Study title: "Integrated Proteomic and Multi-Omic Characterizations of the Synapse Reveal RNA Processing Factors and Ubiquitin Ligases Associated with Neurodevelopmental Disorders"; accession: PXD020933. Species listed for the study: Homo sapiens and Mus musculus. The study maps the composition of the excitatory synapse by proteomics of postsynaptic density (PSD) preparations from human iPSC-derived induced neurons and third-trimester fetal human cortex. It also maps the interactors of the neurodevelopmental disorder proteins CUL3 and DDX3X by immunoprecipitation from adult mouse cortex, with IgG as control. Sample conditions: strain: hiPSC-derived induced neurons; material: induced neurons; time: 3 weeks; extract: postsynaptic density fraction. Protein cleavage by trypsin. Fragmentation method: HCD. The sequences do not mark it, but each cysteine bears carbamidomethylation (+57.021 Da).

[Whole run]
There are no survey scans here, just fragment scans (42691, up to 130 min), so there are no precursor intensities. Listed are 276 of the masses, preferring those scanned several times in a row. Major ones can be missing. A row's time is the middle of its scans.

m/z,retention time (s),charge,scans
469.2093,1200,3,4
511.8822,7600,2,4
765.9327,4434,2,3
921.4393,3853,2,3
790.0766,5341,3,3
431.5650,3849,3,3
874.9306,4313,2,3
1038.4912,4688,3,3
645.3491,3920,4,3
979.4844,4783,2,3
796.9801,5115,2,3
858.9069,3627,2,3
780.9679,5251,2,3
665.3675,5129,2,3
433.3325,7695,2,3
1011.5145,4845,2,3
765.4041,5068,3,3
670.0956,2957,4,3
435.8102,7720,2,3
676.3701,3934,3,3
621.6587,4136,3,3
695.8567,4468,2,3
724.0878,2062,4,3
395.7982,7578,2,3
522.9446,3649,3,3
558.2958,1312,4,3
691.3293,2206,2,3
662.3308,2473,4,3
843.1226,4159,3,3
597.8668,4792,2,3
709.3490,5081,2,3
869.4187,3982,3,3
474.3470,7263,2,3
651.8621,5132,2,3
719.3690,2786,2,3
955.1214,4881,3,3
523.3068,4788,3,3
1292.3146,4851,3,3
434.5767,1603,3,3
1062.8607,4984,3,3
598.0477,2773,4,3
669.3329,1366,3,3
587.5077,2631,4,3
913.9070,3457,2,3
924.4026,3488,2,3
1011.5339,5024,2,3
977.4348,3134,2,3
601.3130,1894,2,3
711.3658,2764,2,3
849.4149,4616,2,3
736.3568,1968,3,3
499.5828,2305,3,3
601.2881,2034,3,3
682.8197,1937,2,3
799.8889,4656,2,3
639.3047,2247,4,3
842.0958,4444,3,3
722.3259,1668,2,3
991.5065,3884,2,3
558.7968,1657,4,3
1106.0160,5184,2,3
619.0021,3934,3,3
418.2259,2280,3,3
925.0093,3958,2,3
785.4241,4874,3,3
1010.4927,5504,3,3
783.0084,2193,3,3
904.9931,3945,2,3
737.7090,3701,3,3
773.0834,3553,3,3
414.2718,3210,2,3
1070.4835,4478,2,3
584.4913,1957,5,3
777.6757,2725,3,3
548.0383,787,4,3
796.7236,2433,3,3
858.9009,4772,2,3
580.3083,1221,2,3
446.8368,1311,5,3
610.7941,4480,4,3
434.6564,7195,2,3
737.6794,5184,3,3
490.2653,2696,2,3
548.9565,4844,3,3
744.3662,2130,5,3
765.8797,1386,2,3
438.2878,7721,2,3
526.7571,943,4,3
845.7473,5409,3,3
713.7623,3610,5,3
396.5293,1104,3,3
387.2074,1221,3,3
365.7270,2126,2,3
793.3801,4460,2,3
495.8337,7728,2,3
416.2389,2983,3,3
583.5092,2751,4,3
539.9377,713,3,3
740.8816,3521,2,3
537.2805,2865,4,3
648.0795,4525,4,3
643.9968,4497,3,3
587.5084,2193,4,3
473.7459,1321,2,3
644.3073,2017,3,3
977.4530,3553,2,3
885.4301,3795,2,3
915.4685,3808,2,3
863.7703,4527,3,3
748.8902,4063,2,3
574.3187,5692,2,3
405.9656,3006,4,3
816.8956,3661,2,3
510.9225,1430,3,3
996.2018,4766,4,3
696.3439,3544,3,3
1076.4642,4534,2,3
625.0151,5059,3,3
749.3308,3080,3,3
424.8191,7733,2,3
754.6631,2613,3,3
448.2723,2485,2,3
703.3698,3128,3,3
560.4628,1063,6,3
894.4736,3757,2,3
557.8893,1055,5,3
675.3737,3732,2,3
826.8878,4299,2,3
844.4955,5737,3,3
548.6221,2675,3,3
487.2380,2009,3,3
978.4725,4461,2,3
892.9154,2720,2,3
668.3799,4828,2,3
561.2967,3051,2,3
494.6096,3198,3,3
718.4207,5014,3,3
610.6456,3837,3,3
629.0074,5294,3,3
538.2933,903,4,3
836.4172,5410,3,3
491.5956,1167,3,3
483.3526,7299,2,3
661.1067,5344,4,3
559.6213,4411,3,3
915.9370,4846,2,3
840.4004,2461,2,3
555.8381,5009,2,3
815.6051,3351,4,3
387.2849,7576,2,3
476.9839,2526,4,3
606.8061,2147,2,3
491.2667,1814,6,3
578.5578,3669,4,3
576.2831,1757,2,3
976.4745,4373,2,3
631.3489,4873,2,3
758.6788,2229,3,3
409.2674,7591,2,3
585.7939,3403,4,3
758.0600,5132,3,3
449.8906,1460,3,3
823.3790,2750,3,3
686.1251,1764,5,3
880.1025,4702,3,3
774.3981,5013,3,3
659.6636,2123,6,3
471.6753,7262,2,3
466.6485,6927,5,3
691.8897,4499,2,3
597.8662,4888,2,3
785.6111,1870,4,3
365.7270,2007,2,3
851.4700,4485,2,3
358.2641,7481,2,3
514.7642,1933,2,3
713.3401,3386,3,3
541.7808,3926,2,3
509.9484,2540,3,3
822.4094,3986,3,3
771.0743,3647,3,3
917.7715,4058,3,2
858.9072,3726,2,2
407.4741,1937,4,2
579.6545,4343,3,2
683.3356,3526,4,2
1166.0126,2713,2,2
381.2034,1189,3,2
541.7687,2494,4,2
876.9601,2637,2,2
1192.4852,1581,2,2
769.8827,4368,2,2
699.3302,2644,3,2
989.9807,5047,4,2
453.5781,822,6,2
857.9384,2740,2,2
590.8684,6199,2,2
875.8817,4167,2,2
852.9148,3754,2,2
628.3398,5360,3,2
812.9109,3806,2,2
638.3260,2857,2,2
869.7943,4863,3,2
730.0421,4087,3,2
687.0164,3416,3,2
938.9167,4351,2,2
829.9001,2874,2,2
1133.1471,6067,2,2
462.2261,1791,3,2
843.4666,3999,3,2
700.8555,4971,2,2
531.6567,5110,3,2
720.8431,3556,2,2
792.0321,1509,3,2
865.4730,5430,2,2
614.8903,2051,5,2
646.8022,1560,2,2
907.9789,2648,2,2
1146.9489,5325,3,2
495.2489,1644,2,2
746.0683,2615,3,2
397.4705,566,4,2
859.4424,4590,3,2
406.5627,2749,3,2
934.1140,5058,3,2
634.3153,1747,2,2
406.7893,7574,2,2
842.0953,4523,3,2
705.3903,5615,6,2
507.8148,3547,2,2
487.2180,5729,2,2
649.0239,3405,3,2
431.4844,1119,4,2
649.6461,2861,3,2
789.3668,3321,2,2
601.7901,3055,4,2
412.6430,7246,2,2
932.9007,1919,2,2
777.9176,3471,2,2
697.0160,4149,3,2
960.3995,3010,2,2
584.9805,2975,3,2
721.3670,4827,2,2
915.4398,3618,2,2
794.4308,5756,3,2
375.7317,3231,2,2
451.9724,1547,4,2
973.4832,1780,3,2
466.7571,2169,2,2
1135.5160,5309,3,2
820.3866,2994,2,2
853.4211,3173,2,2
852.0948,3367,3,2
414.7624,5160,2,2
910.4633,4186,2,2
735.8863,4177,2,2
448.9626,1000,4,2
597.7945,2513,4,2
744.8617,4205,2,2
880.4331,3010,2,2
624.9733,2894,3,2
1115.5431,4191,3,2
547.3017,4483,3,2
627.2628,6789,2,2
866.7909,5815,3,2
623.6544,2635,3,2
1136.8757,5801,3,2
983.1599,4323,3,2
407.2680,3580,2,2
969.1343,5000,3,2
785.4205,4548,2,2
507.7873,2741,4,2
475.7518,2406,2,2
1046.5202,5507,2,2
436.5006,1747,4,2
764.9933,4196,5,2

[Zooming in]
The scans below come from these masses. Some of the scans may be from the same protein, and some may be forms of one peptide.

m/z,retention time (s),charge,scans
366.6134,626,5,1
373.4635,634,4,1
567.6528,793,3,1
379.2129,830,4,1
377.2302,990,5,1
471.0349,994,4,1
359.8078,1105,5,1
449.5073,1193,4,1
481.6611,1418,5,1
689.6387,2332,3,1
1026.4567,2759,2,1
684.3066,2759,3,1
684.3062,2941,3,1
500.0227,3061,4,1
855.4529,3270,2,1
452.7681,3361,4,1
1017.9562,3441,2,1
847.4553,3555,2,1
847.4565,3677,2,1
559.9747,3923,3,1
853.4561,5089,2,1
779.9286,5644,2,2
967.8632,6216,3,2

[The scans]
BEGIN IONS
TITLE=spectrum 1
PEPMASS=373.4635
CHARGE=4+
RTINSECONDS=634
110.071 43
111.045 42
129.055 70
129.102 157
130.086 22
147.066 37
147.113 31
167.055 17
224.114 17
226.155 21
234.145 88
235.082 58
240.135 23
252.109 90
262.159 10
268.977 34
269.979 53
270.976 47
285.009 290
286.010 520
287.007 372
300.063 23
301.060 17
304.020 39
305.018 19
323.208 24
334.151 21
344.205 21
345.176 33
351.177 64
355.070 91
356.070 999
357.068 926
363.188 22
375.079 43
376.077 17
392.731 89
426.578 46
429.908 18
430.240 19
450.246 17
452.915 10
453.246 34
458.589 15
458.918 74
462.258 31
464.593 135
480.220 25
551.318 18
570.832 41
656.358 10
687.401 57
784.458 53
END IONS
Peak identities:
immonium H: 110.071
y1-H2O: 129.102
y1-NH3: 130.086
y1: 147.113
y2: 234.145
y7+++: 262.159
b3-NH3: 334.151
y6++: 344.205
y3-H2O: 345.176
b3: 351.177
y3: 363.188
y7++: 392.731
y11+++: 426.578
b4: 450.246
y4: 462.258
y12+++: 464.593
y10++: 570.832
y6: 687.401
y7: 784.458
ID: VNHVEKPPKVESK
Reliability: confident, 99%
Could also be: none

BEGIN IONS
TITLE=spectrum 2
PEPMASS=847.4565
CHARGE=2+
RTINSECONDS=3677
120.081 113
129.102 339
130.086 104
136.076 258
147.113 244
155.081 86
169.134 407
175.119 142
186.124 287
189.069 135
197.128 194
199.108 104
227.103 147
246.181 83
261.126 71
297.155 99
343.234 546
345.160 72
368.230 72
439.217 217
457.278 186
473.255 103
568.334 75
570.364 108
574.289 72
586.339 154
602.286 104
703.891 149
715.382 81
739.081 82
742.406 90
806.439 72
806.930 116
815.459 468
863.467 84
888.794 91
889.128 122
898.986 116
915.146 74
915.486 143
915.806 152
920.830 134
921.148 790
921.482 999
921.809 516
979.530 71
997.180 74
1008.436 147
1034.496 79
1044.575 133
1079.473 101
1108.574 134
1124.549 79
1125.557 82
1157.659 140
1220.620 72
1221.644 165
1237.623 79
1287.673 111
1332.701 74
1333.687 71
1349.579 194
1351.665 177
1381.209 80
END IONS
Peak identities:
y1-H2O: 129.102
y1-NH3: 130.086
immonium Y: 136.076
y1: 147.113
b2: 189.069
y2: 246.181
y3: 343.234
b4: 345.160
y4: 457.278
b5: 473.255
b6-H2O: 568.334
y5: 570.364
b6: 586.339
y12++: 703.891
b7: 715.382
y7-NH3: 815.459
y8: 979.530
y9-CH4SO: 1044.575
y9: 1108.574
b10: 1124.549
b10 M+1: 1125.557
y10-CH4SO: 1157.659
b11: 1237.623
b12-CH4SO: 1287.673
b12: 1351.665
ID: MGVGKLEM[+15.9949]YVLNPVK
Reliability: confident, 99%
Could also be: none

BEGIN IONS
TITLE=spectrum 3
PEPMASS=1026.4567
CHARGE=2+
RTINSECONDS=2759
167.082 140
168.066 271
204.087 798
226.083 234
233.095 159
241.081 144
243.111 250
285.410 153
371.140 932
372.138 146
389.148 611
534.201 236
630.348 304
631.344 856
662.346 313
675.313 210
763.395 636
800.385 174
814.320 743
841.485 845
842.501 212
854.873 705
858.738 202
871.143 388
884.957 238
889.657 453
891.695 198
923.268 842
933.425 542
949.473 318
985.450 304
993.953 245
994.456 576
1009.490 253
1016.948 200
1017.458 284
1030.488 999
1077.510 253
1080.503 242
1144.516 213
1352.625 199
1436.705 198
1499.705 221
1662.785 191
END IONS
Peak identities:
a2: 233.095
b3-H2O: 371.140
b3: 389.148
b4-H2O: 534.201
y6: 662.346
y7: 763.395
y8: 949.473
precursor-CH4SO++: 993.953
precursor-CH4SO++ M+1: 994.456
precursor-H2O++: 1016.948
precursor-H2O++ M+1: 1017.458
y11: 1352.625
y12: 1499.705
ID: EMQYFM[+15.9949]QQWTGTNKDK at M+1
Reliability: fairly confident, 90%
Could also be: none

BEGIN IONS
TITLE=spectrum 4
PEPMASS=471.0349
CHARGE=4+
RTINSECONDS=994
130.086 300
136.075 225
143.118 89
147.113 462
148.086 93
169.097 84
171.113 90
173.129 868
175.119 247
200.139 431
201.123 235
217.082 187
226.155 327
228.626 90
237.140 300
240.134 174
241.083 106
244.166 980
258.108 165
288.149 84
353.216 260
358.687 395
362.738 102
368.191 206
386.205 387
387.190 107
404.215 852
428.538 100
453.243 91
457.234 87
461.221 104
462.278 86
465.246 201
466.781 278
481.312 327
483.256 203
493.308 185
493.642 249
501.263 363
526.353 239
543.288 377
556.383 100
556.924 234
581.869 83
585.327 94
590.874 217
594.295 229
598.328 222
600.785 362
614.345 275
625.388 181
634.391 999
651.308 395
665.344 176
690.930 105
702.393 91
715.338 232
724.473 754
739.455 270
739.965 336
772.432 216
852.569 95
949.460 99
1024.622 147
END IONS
Peak identities:
y1-NH3: 130.086
y1: 147.113
internal-PA: 169.097
internal-LS-CO: 173.129
internal-AK: 200.139
internal-LS: 201.123
internal-SE: 217.082
y2-H2O: 226.155
internal-PAA: 240.134
y2: 244.166
internal-PAAL: 353.216
y7++: 362.738
b4-H2O: 386.205
b4-NH3: 387.190
b4: 404.215
precursor-NH3++++: 466.781
internal-PAALK: 481.312
b5-H2O: 483.256
y14+++: 493.308
y14+++ M+1: 493.642
b5: 501.263
y10++: 526.353
y5: 556.383
y11-H2O++: 581.869
y11++: 590.874
b6: 614.345
y12-H2O++: 625.388
y12++: 634.391
y13++: 690.930
y7: 724.473
y14++: 739.455
y8: 852.569
ID: KSSTPLSEAKKPAALKPK
Reliability: confident, 99%
Could also be: none

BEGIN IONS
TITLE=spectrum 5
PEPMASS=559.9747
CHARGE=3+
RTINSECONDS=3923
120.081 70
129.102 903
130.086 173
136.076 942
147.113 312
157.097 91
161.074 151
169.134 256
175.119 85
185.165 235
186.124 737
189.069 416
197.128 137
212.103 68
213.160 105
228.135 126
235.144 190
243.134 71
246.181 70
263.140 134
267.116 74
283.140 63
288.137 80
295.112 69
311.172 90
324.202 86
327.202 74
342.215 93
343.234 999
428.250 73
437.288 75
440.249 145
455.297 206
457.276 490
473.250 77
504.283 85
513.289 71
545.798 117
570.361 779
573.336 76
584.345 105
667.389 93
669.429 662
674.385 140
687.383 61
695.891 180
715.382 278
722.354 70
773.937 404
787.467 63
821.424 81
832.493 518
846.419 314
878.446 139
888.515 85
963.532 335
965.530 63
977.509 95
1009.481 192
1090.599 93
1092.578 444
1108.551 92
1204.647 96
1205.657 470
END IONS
Relative to scan 2, the neutral mass is about 16.00 Da lighter. The peaks in common include scan 2's b2, b5, b7, y1, y2, y3, y4 and y5. Shifted by that mass, divided by the ion's charge: that scan's b10 to 1108.551, y8 to 963.532, y9 to 1092.578, y12++ to 695.891.
Peak identities:
y1-H2O: 129.102
y1-NH3: 130.086
immonium Y: 136.076
y1: 147.113
internal-GV: 157.097
a2: 161.074
internal-PV-CO: 169.134
internal-VL-CO: 185.165
internal-GK: 186.124
b2: 189.069
internal-PV: 197.128
internal-NP: 212.103
internal-VL: 213.160
internal-LN: 228.135
internal-YV-CO: 235.144
internal-LE: 243.134
y2: 246.181
internal-YV: 263.140
internal-MY-CO: 267.116
b3: 288.137
internal-MY: 295.112
internal-NPV: 311.172
internal-VLN: 327.202
internal-GVGK: 342.215
y3: 343.234
internal-GKLE: 428.250
y4-NH3: 440.249
y4: 457.276
b5: 473.250
y5: 570.361
y6: 669.429
y12-NH3++: 687.383
y12++: 695.891
b7: 715.382
y14++: 773.937
y7: 832.493
b8: 846.419
y8: 963.532
b9: 1009.481
y9: 1092.578
b10: 1108.551
y10: 1205.657
ID: MGVGKLEMYVLNPVK
Reliability: confident, 99%
Could also be: none

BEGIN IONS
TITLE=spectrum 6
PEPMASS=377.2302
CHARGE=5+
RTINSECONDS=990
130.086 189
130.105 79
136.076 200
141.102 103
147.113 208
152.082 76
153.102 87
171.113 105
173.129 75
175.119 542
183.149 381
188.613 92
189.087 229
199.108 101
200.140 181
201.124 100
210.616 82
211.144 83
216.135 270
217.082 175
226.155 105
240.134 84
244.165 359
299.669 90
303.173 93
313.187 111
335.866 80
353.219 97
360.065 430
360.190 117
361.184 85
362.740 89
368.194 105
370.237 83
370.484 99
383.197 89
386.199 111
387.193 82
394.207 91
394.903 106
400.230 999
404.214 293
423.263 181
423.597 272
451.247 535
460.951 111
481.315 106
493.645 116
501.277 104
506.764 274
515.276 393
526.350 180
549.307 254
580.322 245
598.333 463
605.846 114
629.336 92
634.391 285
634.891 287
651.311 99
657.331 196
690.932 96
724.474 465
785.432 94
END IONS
Peak identities:
y1-NH3: 130.086
y1: 147.113
b2-NH3: 199.108
b2: 216.135
y2-H2O: 226.155
internal-PAA: 240.134
y2: 244.165
internal-PAAL: 353.219
y7++: 362.740
b4-H2O: 386.199
b4-NH3: 387.193
b4: 404.214
y12+++: 423.263
y12+++ M+1: 423.597
internal-PAALK: 481.315
b10-NH3++: 506.764
y10++: 526.350
y12++: 634.391
y12++ M+1: 634.891
y13++: 690.932
y7: 724.474
ID: KSSTPLSEAKKPAALKPK at M+1
Reliability: confident, 99%
Could also be: none

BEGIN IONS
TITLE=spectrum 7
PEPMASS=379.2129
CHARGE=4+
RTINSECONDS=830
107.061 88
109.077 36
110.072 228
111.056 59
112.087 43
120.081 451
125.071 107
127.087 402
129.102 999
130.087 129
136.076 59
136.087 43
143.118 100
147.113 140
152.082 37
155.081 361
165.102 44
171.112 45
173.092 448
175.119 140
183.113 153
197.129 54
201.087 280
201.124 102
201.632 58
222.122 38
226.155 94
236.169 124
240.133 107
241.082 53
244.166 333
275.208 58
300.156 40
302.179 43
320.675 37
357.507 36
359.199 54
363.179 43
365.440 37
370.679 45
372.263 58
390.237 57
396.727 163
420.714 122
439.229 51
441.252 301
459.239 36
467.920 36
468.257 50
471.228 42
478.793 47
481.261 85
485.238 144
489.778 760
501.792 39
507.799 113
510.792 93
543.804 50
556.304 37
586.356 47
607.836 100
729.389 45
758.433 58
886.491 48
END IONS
Peak identities:
y1-H2O: 129.102
y1-NH3: 130.087
y1: 147.113
a2: 173.092
b2: 201.087
y2-H2O: 226.155
y4++: 236.169
y2: 244.166
b3: 300.156
y3: 372.263
y9++: 507.799
y5: 586.356
y11++: 607.836
y7: 758.433
y8: 886.491
ID: AEVAEKQATDVKPK
Reliability: confident, 99%
Could also be: none

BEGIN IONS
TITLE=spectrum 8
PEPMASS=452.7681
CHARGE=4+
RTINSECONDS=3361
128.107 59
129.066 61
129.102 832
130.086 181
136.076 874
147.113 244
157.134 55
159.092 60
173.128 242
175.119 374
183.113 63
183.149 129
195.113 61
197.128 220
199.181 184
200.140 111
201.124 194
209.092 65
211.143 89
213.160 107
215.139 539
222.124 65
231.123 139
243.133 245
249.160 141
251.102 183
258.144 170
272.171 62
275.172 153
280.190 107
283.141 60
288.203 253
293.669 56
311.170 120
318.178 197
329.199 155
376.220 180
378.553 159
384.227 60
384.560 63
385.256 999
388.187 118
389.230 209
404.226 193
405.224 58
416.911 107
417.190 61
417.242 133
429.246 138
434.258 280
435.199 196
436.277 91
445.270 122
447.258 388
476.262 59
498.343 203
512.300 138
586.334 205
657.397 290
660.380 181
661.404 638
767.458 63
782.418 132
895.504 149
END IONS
Peak identities:
y1-H2O: 129.102
y1-NH3: 130.086
y1: 147.113
y2-NH3: 258.144
y2: 275.172
b5++: 318.178
y6++: 329.199
y3: 376.220
y7-H2O++: 384.227
b9+++: 384.560
b3-H2O: 389.230
b10+++: 416.911
b10+++ M+1: 417.242
y4-H2O: 429.246
y4: 447.258
b8++: 512.300
y6: 657.397
b13++: 767.458
b6: 782.418
b7: 895.504
ID: [+27.9949]-LKHLDFLKQPLATQK
Reliability: leaning, 75%
Could also be: anything else - doubtful, 25%

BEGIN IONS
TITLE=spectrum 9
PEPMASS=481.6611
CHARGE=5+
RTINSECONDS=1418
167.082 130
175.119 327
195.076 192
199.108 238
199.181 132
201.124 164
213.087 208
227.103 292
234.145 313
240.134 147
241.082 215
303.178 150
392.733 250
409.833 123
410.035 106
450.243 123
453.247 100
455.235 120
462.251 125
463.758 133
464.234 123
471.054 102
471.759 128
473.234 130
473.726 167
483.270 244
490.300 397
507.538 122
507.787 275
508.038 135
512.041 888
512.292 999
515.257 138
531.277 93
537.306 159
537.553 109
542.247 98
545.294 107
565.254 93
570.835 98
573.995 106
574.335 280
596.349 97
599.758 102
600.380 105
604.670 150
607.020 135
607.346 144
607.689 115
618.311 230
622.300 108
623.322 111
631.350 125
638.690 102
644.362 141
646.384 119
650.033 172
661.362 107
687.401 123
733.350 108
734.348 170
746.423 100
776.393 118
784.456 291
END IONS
Against scan 1, the neutral mass is about 913.44 Da heavier. The peaks in common include scan 1's y2, y4, y6, y7, y7++ and y10++.
Peak identities:
y2: 234.145
b2-H2O: 241.082
y7++: 392.733
y18^5: 409.833
y18^5 M+1: 410.035
internal-VNHV: 450.243
b12+++: 455.235
y4: 462.251
y9-H2O++: 512.292
y10++: 570.835
y15+++: 573.995
y16+++: 607.020
y17+++: 650.033
y6: 687.401
y7: 784.456
ID: EETPEVTKVNHVEKPPKVESK
Reliability: fairly confident, 90%
Could also be: none

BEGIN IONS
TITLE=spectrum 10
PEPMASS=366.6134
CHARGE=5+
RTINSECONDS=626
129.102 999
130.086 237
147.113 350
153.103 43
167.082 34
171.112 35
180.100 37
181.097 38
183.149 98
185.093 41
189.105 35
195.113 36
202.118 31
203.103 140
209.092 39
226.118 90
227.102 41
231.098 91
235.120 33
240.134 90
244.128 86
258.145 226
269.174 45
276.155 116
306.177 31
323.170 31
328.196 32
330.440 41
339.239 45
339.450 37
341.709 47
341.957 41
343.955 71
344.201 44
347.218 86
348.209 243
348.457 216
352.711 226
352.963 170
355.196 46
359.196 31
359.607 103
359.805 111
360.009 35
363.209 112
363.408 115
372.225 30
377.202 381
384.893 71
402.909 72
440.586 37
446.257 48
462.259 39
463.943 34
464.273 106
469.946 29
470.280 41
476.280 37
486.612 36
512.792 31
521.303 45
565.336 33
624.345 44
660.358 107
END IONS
Peak identities:
y1-H2O: 129.102
y1-NH3: 130.086
y1: 147.113
y3-H2O++: 180.100
y3++: 189.105
b2-H2O: 226.118
b2-NH3: 227.102
b2: 244.128
y2-H2O: 258.145
y2: 276.155
internal-KPI: 339.239
b6-NH3++: 347.218
b3-NH3: 355.196
y3-H2O: 359.196
precursor-NH3^5: 363.209
precursor-NH3^5 M+1: 363.408
b3: 372.225
y3: 377.202
b8-NH3++: 462.259
y13+++: 486.612
b9-NH3++: 512.792
b9++: 521.303
b5-NH3: 565.336
y11++: 624.345
y6: 660.358
ID: KDKPIKTETKPSVTEK
Reliability: confident, 99%
Could also be: none

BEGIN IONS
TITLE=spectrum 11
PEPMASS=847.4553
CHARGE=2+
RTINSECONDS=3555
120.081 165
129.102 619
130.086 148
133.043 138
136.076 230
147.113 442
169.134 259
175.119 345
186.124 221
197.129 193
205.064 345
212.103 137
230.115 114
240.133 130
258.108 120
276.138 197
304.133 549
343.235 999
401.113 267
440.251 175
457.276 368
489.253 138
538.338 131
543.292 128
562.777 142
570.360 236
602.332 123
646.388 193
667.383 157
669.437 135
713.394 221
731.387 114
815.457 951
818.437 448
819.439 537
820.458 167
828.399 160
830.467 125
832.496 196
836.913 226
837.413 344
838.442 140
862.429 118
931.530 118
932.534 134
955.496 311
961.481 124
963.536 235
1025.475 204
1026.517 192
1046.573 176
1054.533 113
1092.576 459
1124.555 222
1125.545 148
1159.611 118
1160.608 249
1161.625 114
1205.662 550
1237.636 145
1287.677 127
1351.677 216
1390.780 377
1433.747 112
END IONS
Same precursor as scan 2, but 2 min earlier. A modification may sit on another residue here, which would move the fragments between the two sites. The peaks in common include scan 2's b10, b11, b12, y1, y3, y4 and y5.
Peak identities:
y1-H2O: 129.102
y1-NH3: 130.086
immonium Y: 136.076
y1: 147.113
internal-PV-CO: 169.134
internal-GK: 186.124
internal-PV: 197.129
b2: 205.064
internal-NP: 212.103
b3-CH4SO: 240.133
a3: 276.138
b3: 304.133
y3: 343.235
y4-NH3: 440.251
y4: 457.276
b5: 489.253
b6-CH4SO: 538.338
b10++: 562.777
y5: 570.360
b6: 602.332
y11++: 667.383
y6: 669.437
b7: 731.387
y7-NH3: 815.457
y7: 832.496
precursor-H2O++: 838.442
b8: 862.429
b9-CH4SO: 961.481
y8: 963.536
b9: 1025.475
y9: 1092.576
b10: 1124.555
y10: 1205.662
b11: 1237.636
b12-CH4SO: 1287.677
b12: 1351.677
y12: 1390.780
ID: M[+15.9949]GVGKLEMYVLNPVK
Reliability: confident, 99%
Could also be: none

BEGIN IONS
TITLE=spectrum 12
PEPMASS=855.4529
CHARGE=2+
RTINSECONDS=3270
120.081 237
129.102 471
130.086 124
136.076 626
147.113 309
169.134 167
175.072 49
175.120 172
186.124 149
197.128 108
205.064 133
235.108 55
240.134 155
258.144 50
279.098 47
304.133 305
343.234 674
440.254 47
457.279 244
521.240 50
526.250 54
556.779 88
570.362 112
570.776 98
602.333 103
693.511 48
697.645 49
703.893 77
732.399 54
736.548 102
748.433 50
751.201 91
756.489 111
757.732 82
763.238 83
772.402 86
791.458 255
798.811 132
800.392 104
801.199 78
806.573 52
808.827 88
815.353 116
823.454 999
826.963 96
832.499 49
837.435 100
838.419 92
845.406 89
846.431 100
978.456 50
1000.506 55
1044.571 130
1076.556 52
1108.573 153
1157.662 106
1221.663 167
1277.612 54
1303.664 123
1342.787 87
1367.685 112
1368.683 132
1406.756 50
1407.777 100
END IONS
Against scan 2, the neutral mass is about 15.99 Da heavier. Recurring here: scan 2's y1, y3, y4, y5, y9 and y12++. Moved by the same mass: that scan's b2 to 205.064, b6 to 602.333, b12 to 1367.685.
Peak identities:
y1-H2O: 129.102
y1-NH3: 130.086
immonium Y: 136.076
y1: 147.113
b2: 205.064
b3-CH4SO: 240.134
b3: 304.133
y3: 343.234
y4-NH3: 440.254
y4: 457.279
b9++: 521.240
y5: 570.362
b10++: 570.776
b6: 602.333
y12++: 703.893
precursor-CH4SO++: 823.454
y7: 832.499
y9-CH4SO: 1044.571
y9: 1108.573
y10-CH4SO: 1157.662
y10: 1221.663
b12: 1367.685
b12 M+1: 1368.683
y12: 1406.756
ID: M[+15.9949]GVGKLEM[+15.9949]YVLNPVK
Reliability: confident, 99%
Could also be: none

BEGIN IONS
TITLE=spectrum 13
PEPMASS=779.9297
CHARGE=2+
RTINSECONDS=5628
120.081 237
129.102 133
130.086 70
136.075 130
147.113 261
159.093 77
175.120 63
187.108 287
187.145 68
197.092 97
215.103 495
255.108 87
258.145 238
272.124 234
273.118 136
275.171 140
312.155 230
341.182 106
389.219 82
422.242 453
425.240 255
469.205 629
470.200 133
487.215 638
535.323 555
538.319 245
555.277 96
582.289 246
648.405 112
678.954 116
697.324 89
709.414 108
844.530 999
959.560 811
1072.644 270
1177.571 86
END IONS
Peak identities:
immonium F: 120.081
y1-H2O: 129.102
y1-NH3: 130.086
y1: 147.113
a2: 187.108
b2-H2O: 197.092
b2: 215.103
internal-GNT-H2O: 255.108
y2-NH3: 258.145
b3: 272.124
internal-GNT: 273.118
y2: 275.171
internal-DPV: 312.155
internal-LFQ: 389.219
y3: 422.242
internal-IDPV: 425.240
b5-H2O: 469.205
b5: 487.215
y4: 535.323
b6-H2O: 582.289
y5: 648.405
y7: 844.530
y8: 959.560
y9: 1072.644
ID: [+27.9949]-SVGNTIDPVILFQK
Reliability: fairly confident, 85%
Could also be: S[+27.9949]VGNTIDPVILFQK - doubtful, 5%

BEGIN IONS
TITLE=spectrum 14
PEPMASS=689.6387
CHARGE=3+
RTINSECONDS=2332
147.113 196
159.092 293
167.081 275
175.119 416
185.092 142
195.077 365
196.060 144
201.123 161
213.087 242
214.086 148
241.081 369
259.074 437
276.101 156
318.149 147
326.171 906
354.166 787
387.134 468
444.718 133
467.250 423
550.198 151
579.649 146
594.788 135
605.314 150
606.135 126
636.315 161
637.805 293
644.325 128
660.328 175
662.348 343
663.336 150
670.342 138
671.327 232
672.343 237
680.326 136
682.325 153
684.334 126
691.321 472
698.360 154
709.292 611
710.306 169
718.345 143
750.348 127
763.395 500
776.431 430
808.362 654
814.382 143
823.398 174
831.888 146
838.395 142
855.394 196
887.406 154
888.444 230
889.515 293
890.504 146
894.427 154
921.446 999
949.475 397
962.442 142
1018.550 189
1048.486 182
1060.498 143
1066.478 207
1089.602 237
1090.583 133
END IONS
Peak identities:
y1: 147.113
immonium W: 159.092
b2-CH4SO: 213.087
b2-H2O: 259.074
b3-H2O: 387.134
b4-H2O: 550.198
y10-NH3++: 594.788
y6: 662.348
y12++: 750.348
y7: 763.395
y13++: 831.888
y14-NH3++: 887.406
y8: 949.475
y9-NH3: 1060.498
ID: EM[+15.9949]QYFM[+15.9949]QQWTGTNKDK
Reliability: fairly confident, 90%
Could also be: none

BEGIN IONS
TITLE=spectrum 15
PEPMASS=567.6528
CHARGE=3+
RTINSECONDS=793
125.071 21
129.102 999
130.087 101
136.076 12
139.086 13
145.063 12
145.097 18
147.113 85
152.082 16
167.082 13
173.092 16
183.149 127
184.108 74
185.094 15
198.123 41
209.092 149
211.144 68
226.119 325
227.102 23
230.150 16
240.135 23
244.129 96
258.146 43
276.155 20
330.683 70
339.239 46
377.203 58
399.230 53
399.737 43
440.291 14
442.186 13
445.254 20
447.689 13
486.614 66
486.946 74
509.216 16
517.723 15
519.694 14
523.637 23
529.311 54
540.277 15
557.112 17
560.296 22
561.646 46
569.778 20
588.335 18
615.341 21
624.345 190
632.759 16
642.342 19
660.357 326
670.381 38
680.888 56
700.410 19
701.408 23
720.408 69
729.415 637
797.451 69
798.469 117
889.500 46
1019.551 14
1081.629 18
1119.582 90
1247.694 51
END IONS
Relative to scan 10, this peptide measures about 128.09 Da lighter. Shared peaks include scan 10's y1, y2, y3, y6, y11++ and y13+++. Moved by the same mass: scan 10's b3 to 244.129 (b2 here).
Peak identities:
y1-H2O: 129.102
y1-NH3: 130.087
y1: 147.113
internal-PS-H2O: 167.082
internal-PI-CO: 183.149
internal-PS: 185.094
internal-PI: 211.144
b2-H2O: 226.119
b2-NH3: 227.102
internal-KT: 230.150
b2: 244.129
y2-H2O: 258.146
y2: 276.155
y6++: 330.683
internal-KPI: 339.239
y3: 377.203
y8++: 445.254
y13+++: 486.614
y13+++ M+1: 486.946
y14+++: 529.311
y10++: 560.296
precursor-H2O+++: 561.646
y11-H2O++: 615.341
y11++: 624.345
y6-H2O: 642.342
y6: 660.357
internal-PIKTET: 670.381
y12++: 680.888
y13-H2O++: 720.408
y13++: 729.415
y8: 889.500
y10: 1119.582
y11: 1247.694
ID: DKPIKTETKPSVTEK
Reliability: confident, 99%
Could also be: none

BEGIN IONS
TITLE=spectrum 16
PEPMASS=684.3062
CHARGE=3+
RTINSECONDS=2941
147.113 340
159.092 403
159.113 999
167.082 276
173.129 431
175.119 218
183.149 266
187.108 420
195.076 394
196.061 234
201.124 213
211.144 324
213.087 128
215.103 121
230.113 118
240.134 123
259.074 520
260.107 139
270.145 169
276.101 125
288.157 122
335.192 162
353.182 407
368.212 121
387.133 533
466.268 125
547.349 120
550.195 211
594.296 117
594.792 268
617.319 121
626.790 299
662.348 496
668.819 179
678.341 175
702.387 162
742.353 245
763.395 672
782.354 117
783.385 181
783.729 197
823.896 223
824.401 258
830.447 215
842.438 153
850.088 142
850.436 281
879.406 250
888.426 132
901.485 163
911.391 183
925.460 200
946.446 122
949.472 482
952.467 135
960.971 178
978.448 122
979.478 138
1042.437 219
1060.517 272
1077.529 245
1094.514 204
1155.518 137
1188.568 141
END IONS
Against scan 14, this peptide measures about 16.00 Da lighter. Shared peaks include that scan's y1, y6, y7 and y8. Moved by the same mass, divided by the ion's charge: scan 14's y12++ to 742.353.
Peak identities:
y1: 147.113
immonium W: 159.092
y3-NH3++: 187.108
b2-CH4SO: 213.087
b2-H2O: 259.074
b3-H2O: 387.133
b4-H2O: 550.195
y10-H2O++: 594.296
y10-NH3++: 594.792
y6: 662.348
y11++: 668.819
y12++: 742.353
y7: 763.395
y14-NH3++: 879.406
y8: 949.472
y9: 1077.529
y10-NH3: 1188.568
ID: EM[+15.9949]QYFMQQWTGTNKDK
Reliability: confident, 99%
Could also be: none

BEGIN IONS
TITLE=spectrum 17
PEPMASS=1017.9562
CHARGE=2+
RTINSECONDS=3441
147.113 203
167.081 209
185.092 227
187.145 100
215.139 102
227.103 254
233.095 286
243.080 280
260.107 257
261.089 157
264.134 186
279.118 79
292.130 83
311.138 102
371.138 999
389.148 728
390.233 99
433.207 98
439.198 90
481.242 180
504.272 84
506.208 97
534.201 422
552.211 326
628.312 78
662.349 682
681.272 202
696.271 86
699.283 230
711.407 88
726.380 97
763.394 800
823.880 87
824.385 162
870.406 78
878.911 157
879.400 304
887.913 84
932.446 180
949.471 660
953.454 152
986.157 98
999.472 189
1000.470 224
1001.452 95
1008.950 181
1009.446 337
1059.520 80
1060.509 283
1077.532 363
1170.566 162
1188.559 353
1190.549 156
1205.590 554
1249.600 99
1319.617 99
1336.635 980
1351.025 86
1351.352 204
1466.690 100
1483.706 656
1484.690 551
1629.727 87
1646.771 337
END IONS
Relative to scan 16, the neutral mass is about 16.00 Da lighter. The peaks in common include that scan's y1, y6, y7, y8 and y9.
Peak identities:
y1: 147.113
a2: 233.095
b2-H2O: 243.080
internal-MQ: 260.107
b2: 261.089
internal-QY-CO: 264.134
internal-FM: 279.118
internal-QY: 292.130
internal-YF: 311.138
b3-H2O: 371.138
b3: 389.148
y3: 390.233
internal-QYF: 439.198
y4: 504.272
b4-H2O: 534.201
b4: 552.211
y6: 662.349
b5-H2O: 681.272
b5: 699.283
y7: 763.394
y13++: 823.880
y13++ M+1: 824.385
y14-H2O++: 878.911
y14-NH3++: 879.400
y14++: 887.913
y8-NH3: 932.446
y8: 949.471
precursor-H2O++: 1008.950
precursor-NH3++: 1009.446
y9-H2O: 1059.520
y9-NH3: 1060.509
y9: 1077.532
y10-NH3: 1188.559
y10: 1205.590
y11-NH3: 1319.617
y11: 1336.635
y12-NH3: 1466.690
y12: 1483.706
y13-NH3: 1629.727
y13: 1646.771
ID: EMQYFMQQWTGTNKDK
Reliability: confident, 99%
Could also be: none

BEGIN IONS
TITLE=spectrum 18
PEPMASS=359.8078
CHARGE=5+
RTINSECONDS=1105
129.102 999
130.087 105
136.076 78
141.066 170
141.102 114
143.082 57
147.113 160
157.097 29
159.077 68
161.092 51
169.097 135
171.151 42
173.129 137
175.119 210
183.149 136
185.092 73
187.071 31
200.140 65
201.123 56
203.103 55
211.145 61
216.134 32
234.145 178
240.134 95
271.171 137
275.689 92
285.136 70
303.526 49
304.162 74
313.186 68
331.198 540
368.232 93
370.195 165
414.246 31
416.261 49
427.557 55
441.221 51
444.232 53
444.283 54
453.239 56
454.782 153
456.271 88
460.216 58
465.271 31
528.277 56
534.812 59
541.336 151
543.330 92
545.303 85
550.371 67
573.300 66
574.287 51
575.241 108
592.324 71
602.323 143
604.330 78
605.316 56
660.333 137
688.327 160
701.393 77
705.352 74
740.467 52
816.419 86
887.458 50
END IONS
Peak identities:
y1-H2O: 129.102
y1-NH3: 130.087
y1: 147.113
y3-H2O++: 157.097
a2: 159.077
b2: 187.071
y2-H2O: 216.134
y2: 234.145
internal-PAA: 240.134
y5++: 271.171
y9+++: 303.526
y3-H2O: 313.186
y3: 331.198
internal-KPAA: 368.232
b8++: 444.232
y4: 444.283
y9++: 454.782
internal-SRES: 460.216
b10++: 528.277
y5: 541.336
y7: 740.467
b8: 887.458
ID: ADSRESLKPAAKPLPSK
Reliability: confident, 99%
Could also be: none

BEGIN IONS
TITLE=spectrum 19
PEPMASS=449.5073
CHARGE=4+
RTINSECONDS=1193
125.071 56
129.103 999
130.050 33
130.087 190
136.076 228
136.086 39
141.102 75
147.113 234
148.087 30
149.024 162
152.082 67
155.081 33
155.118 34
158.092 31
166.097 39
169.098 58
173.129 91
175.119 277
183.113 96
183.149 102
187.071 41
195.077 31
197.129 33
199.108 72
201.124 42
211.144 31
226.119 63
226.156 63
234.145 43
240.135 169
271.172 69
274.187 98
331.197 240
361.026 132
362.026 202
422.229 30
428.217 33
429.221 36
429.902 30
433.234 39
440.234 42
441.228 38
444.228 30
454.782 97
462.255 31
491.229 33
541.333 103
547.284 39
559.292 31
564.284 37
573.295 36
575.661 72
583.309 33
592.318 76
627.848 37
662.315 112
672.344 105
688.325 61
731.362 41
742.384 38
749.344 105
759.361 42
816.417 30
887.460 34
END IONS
Same neutral mass as scan 18, in a different charge state. Shared peaks include scan 18's b8, b8++, y1, y2, y3, y5, y5++ and y9++.
Peak identities:
y1-H2O: 129.103
y1-NH3: 130.087
y1: 147.113
b2: 187.071
y2: 234.145
internal-PAA: 240.135
y5++: 271.172
y3: 331.197
b8++: 444.228
y9++: 454.782
y5: 541.333
b12++: 627.848
b7: 759.361
b8: 887.460
ID: ADSRESLKPAAKPLPSK
Reliability: fairly confident, 90%
Could also be: none

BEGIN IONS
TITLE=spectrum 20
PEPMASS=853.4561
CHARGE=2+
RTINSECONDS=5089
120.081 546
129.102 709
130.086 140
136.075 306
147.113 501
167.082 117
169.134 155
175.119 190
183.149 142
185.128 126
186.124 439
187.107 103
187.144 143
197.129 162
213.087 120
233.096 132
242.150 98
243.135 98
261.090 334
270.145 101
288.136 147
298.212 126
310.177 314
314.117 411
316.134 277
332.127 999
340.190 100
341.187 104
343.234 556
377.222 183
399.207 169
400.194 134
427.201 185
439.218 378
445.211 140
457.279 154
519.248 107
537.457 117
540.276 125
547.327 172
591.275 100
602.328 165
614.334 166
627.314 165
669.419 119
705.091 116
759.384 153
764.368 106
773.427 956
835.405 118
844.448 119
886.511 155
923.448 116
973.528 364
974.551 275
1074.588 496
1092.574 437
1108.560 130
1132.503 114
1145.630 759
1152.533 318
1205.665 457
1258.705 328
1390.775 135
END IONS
Compared with scan 5, the neutral mass is about 28.00 Da heavier. Recurring here: scan 5's y1, y3, y4, y6, y9 and y10. Shifted by that mass: that scan's b3 to 316.134.
Peak identities:
y1-H2O: 129.102
y1-NH3: 130.086
immonium Y: 136.075
y1: 147.113
a3: 288.136
b3: 316.134
y3: 343.234
y4: 457.279
b9++: 519.248
b6: 614.334
y6: 669.419
precursor-H2O++: 844.448
y9: 1092.574
y10: 1205.665
y12: 1390.775
ID: [+27.9949]-MGVGKLEMYVLNPVK
Reliability: leaning, 75%
Could also be: anything else - doubtful, 25%

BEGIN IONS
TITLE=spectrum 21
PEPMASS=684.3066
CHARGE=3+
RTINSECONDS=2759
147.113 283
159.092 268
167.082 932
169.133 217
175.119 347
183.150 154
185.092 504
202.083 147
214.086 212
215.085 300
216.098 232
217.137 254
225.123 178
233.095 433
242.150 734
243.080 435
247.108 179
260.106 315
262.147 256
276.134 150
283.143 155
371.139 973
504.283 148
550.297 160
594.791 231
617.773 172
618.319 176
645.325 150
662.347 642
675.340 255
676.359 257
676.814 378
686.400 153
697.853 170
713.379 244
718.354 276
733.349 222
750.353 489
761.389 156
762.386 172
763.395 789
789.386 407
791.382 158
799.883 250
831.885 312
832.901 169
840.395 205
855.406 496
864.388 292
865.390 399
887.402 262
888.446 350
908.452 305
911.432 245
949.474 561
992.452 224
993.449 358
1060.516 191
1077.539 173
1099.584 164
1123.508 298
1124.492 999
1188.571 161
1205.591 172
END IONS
Same precursor as scan 16, but 3 min earlier. A modification may sit on another residue here, which would move the fragments between the two sites. Shared peaks include scan 16's y1, y6, y7, y8 and y9.
Peak identities:
y1: 147.113
immonium W: 159.092
a2: 233.095
b2-H2O: 243.080
b3-H2O: 371.139
y4: 504.283
y10-NH3++: 594.791
y6-NH3: 645.325
y6: 662.347
y11++: 676.814
y12-CH4SO++: 718.354
y12++: 750.353
y7: 763.395
y13-CH4SO++: 799.883
y13++: 831.885
y14-NH3++: 887.402
y8: 949.474
y9-NH3: 1060.516
y9: 1077.539
y10-NH3: 1188.571
y10: 1205.591
ID: EMQYFM[+15.9949]QQWTGTNKDK
Reliability: confident, 99%
Could also be: none
Probably mixed in: LQMQMDNLESR, charge 2, m/z 682.82; its peaks: y1 175.119, b2 242.150, y5 618.319, y6 733.349, y7 864.388, y8 992.452

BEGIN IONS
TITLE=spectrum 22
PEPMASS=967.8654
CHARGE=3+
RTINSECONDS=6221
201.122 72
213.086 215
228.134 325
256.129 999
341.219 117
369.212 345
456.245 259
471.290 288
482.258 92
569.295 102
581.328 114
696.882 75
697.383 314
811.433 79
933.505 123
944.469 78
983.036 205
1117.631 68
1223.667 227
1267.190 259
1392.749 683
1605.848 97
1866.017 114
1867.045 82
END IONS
Peak identities:
internal-IS: 201.122
internal-PD: 213.086
a2: 228.134
b2: 256.129
a3: 341.219
b3: 369.212
b4: 456.245
y4: 471.290
internal-PDLGV: 482.258
internal-PDLGVV: 581.328
y12++: 696.882
y6: 697.383
y7: 811.433
y16++: 933.505
y17++: 983.036
y20++: 1117.631
y22++: 1223.667
y23++: 1267.190
y12: 1392.749
y14: 1605.848
y16: 1866.017
ID: [+27.9949]-NLISPDLGVVFLNVPENLKNPEPNIK
Reliability: tentative, 40%
Could also be: anything else - tentative, 60%

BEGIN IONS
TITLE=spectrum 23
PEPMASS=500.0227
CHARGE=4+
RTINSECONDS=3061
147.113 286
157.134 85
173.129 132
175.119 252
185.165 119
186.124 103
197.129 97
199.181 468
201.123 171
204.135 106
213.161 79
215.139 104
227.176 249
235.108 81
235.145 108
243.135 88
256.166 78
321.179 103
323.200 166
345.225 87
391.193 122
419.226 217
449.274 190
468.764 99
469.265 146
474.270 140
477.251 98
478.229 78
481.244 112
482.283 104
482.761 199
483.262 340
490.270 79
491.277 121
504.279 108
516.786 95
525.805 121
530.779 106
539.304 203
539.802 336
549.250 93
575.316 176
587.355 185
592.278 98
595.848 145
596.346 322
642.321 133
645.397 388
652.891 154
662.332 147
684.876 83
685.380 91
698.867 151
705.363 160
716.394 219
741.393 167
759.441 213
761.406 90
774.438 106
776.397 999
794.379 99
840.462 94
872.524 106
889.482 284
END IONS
Peak identities:
y1: 147.113
y3: 321.179
y6++: 323.200
y4: 449.274
y6: 645.397
y7: 759.441
y8: 872.524
ID: MGVGKLEM[+15.9949]YVLNPVKSSK at M+1
Reliability: leaning, 70%
Could also be: M[+15.9949]GVGKLEMYVLNPVKSSK at M+1 - doubtful, 20%

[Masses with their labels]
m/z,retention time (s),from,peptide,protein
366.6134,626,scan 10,KDKPIKTETKPSVTEK,MAP1B
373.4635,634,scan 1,VNHVEKPPKVESK,MAP1B
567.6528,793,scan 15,DKPIKTETKPSVTEK,MAP1B
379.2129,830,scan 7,AEVAEKQATDVKPK,MAP1B
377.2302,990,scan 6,KSSTPLSEAKKPAALKPK at M+1,MAP1B
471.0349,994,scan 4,KSSTPLSEAKKPAALKPK,MAP1B
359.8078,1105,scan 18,ADSRESLKPAAKPLPSK,MAP1B
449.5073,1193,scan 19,ADSRESLKPAAKPLPSK,MAP1B
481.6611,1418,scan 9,EETPEVTKVNHVEKPPKVESK,MAP1B
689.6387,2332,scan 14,EM[+15.9949]QYFM[+15.9949]QQWTGTNKDK,MAP1B
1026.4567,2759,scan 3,EMQYFM[+15.9949]QQWTGTNKDK at M+1,MAP1B
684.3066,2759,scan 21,EMQYFM[+15.9949]QQWTGTNKDK,MAP1B
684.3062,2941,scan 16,EM[+15.9949]QYFMQQWTGTNKDK,MAP1B
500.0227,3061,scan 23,MGVGKLEM[+15.9949]YVLNPVKSSK at M+1 (site uncertain),MAP1B
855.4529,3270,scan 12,M[+15.9949]GVGKLEM[+15.9949]YVLNPVK,MAP1B
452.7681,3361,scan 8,[+27.9949]-LKHLDFLKQPLATQK (uncertain),"MAP1B, if the peptide is right"
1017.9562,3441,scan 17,EMQYFMQQWTGTNKDK,MAP1B
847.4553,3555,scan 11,M[+15.9949]GVGKLEMYVLNPVK,MAP1B
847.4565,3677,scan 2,MGVGKLEM[+15.9949]YVLNPVK,MAP1B
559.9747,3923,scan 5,MGVGKLEMYVLNPVK,MAP1B
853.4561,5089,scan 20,[+27.9949]-MGVGKLEMYVLNPVK (uncertain),"MAP1B, if the peptide is right"
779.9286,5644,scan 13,[+27.9949]-SVGNTIDPVILFQK (site uncertain),MAP1B
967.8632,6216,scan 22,[+27.9949]-NLISPDLGVVFLNVPENLKNPEPNIK (only a guess),"MAP1B, if the peptide is right"

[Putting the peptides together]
- Scans 1, 2, 3, 4, 5, 6, 7, 9, 10, 11, 12, 13, 14, 15, 16, 17, 18, 19, 21 and 23: 11 peptides of Microtubule-associated protein 1B (MAP1B, P46821). These scans cover residues 401-448, 539-555, 563-583, 590-605, 618-631 and 741-758 of its 2468 residues. Scans 8, 20 and 22 may belong here too.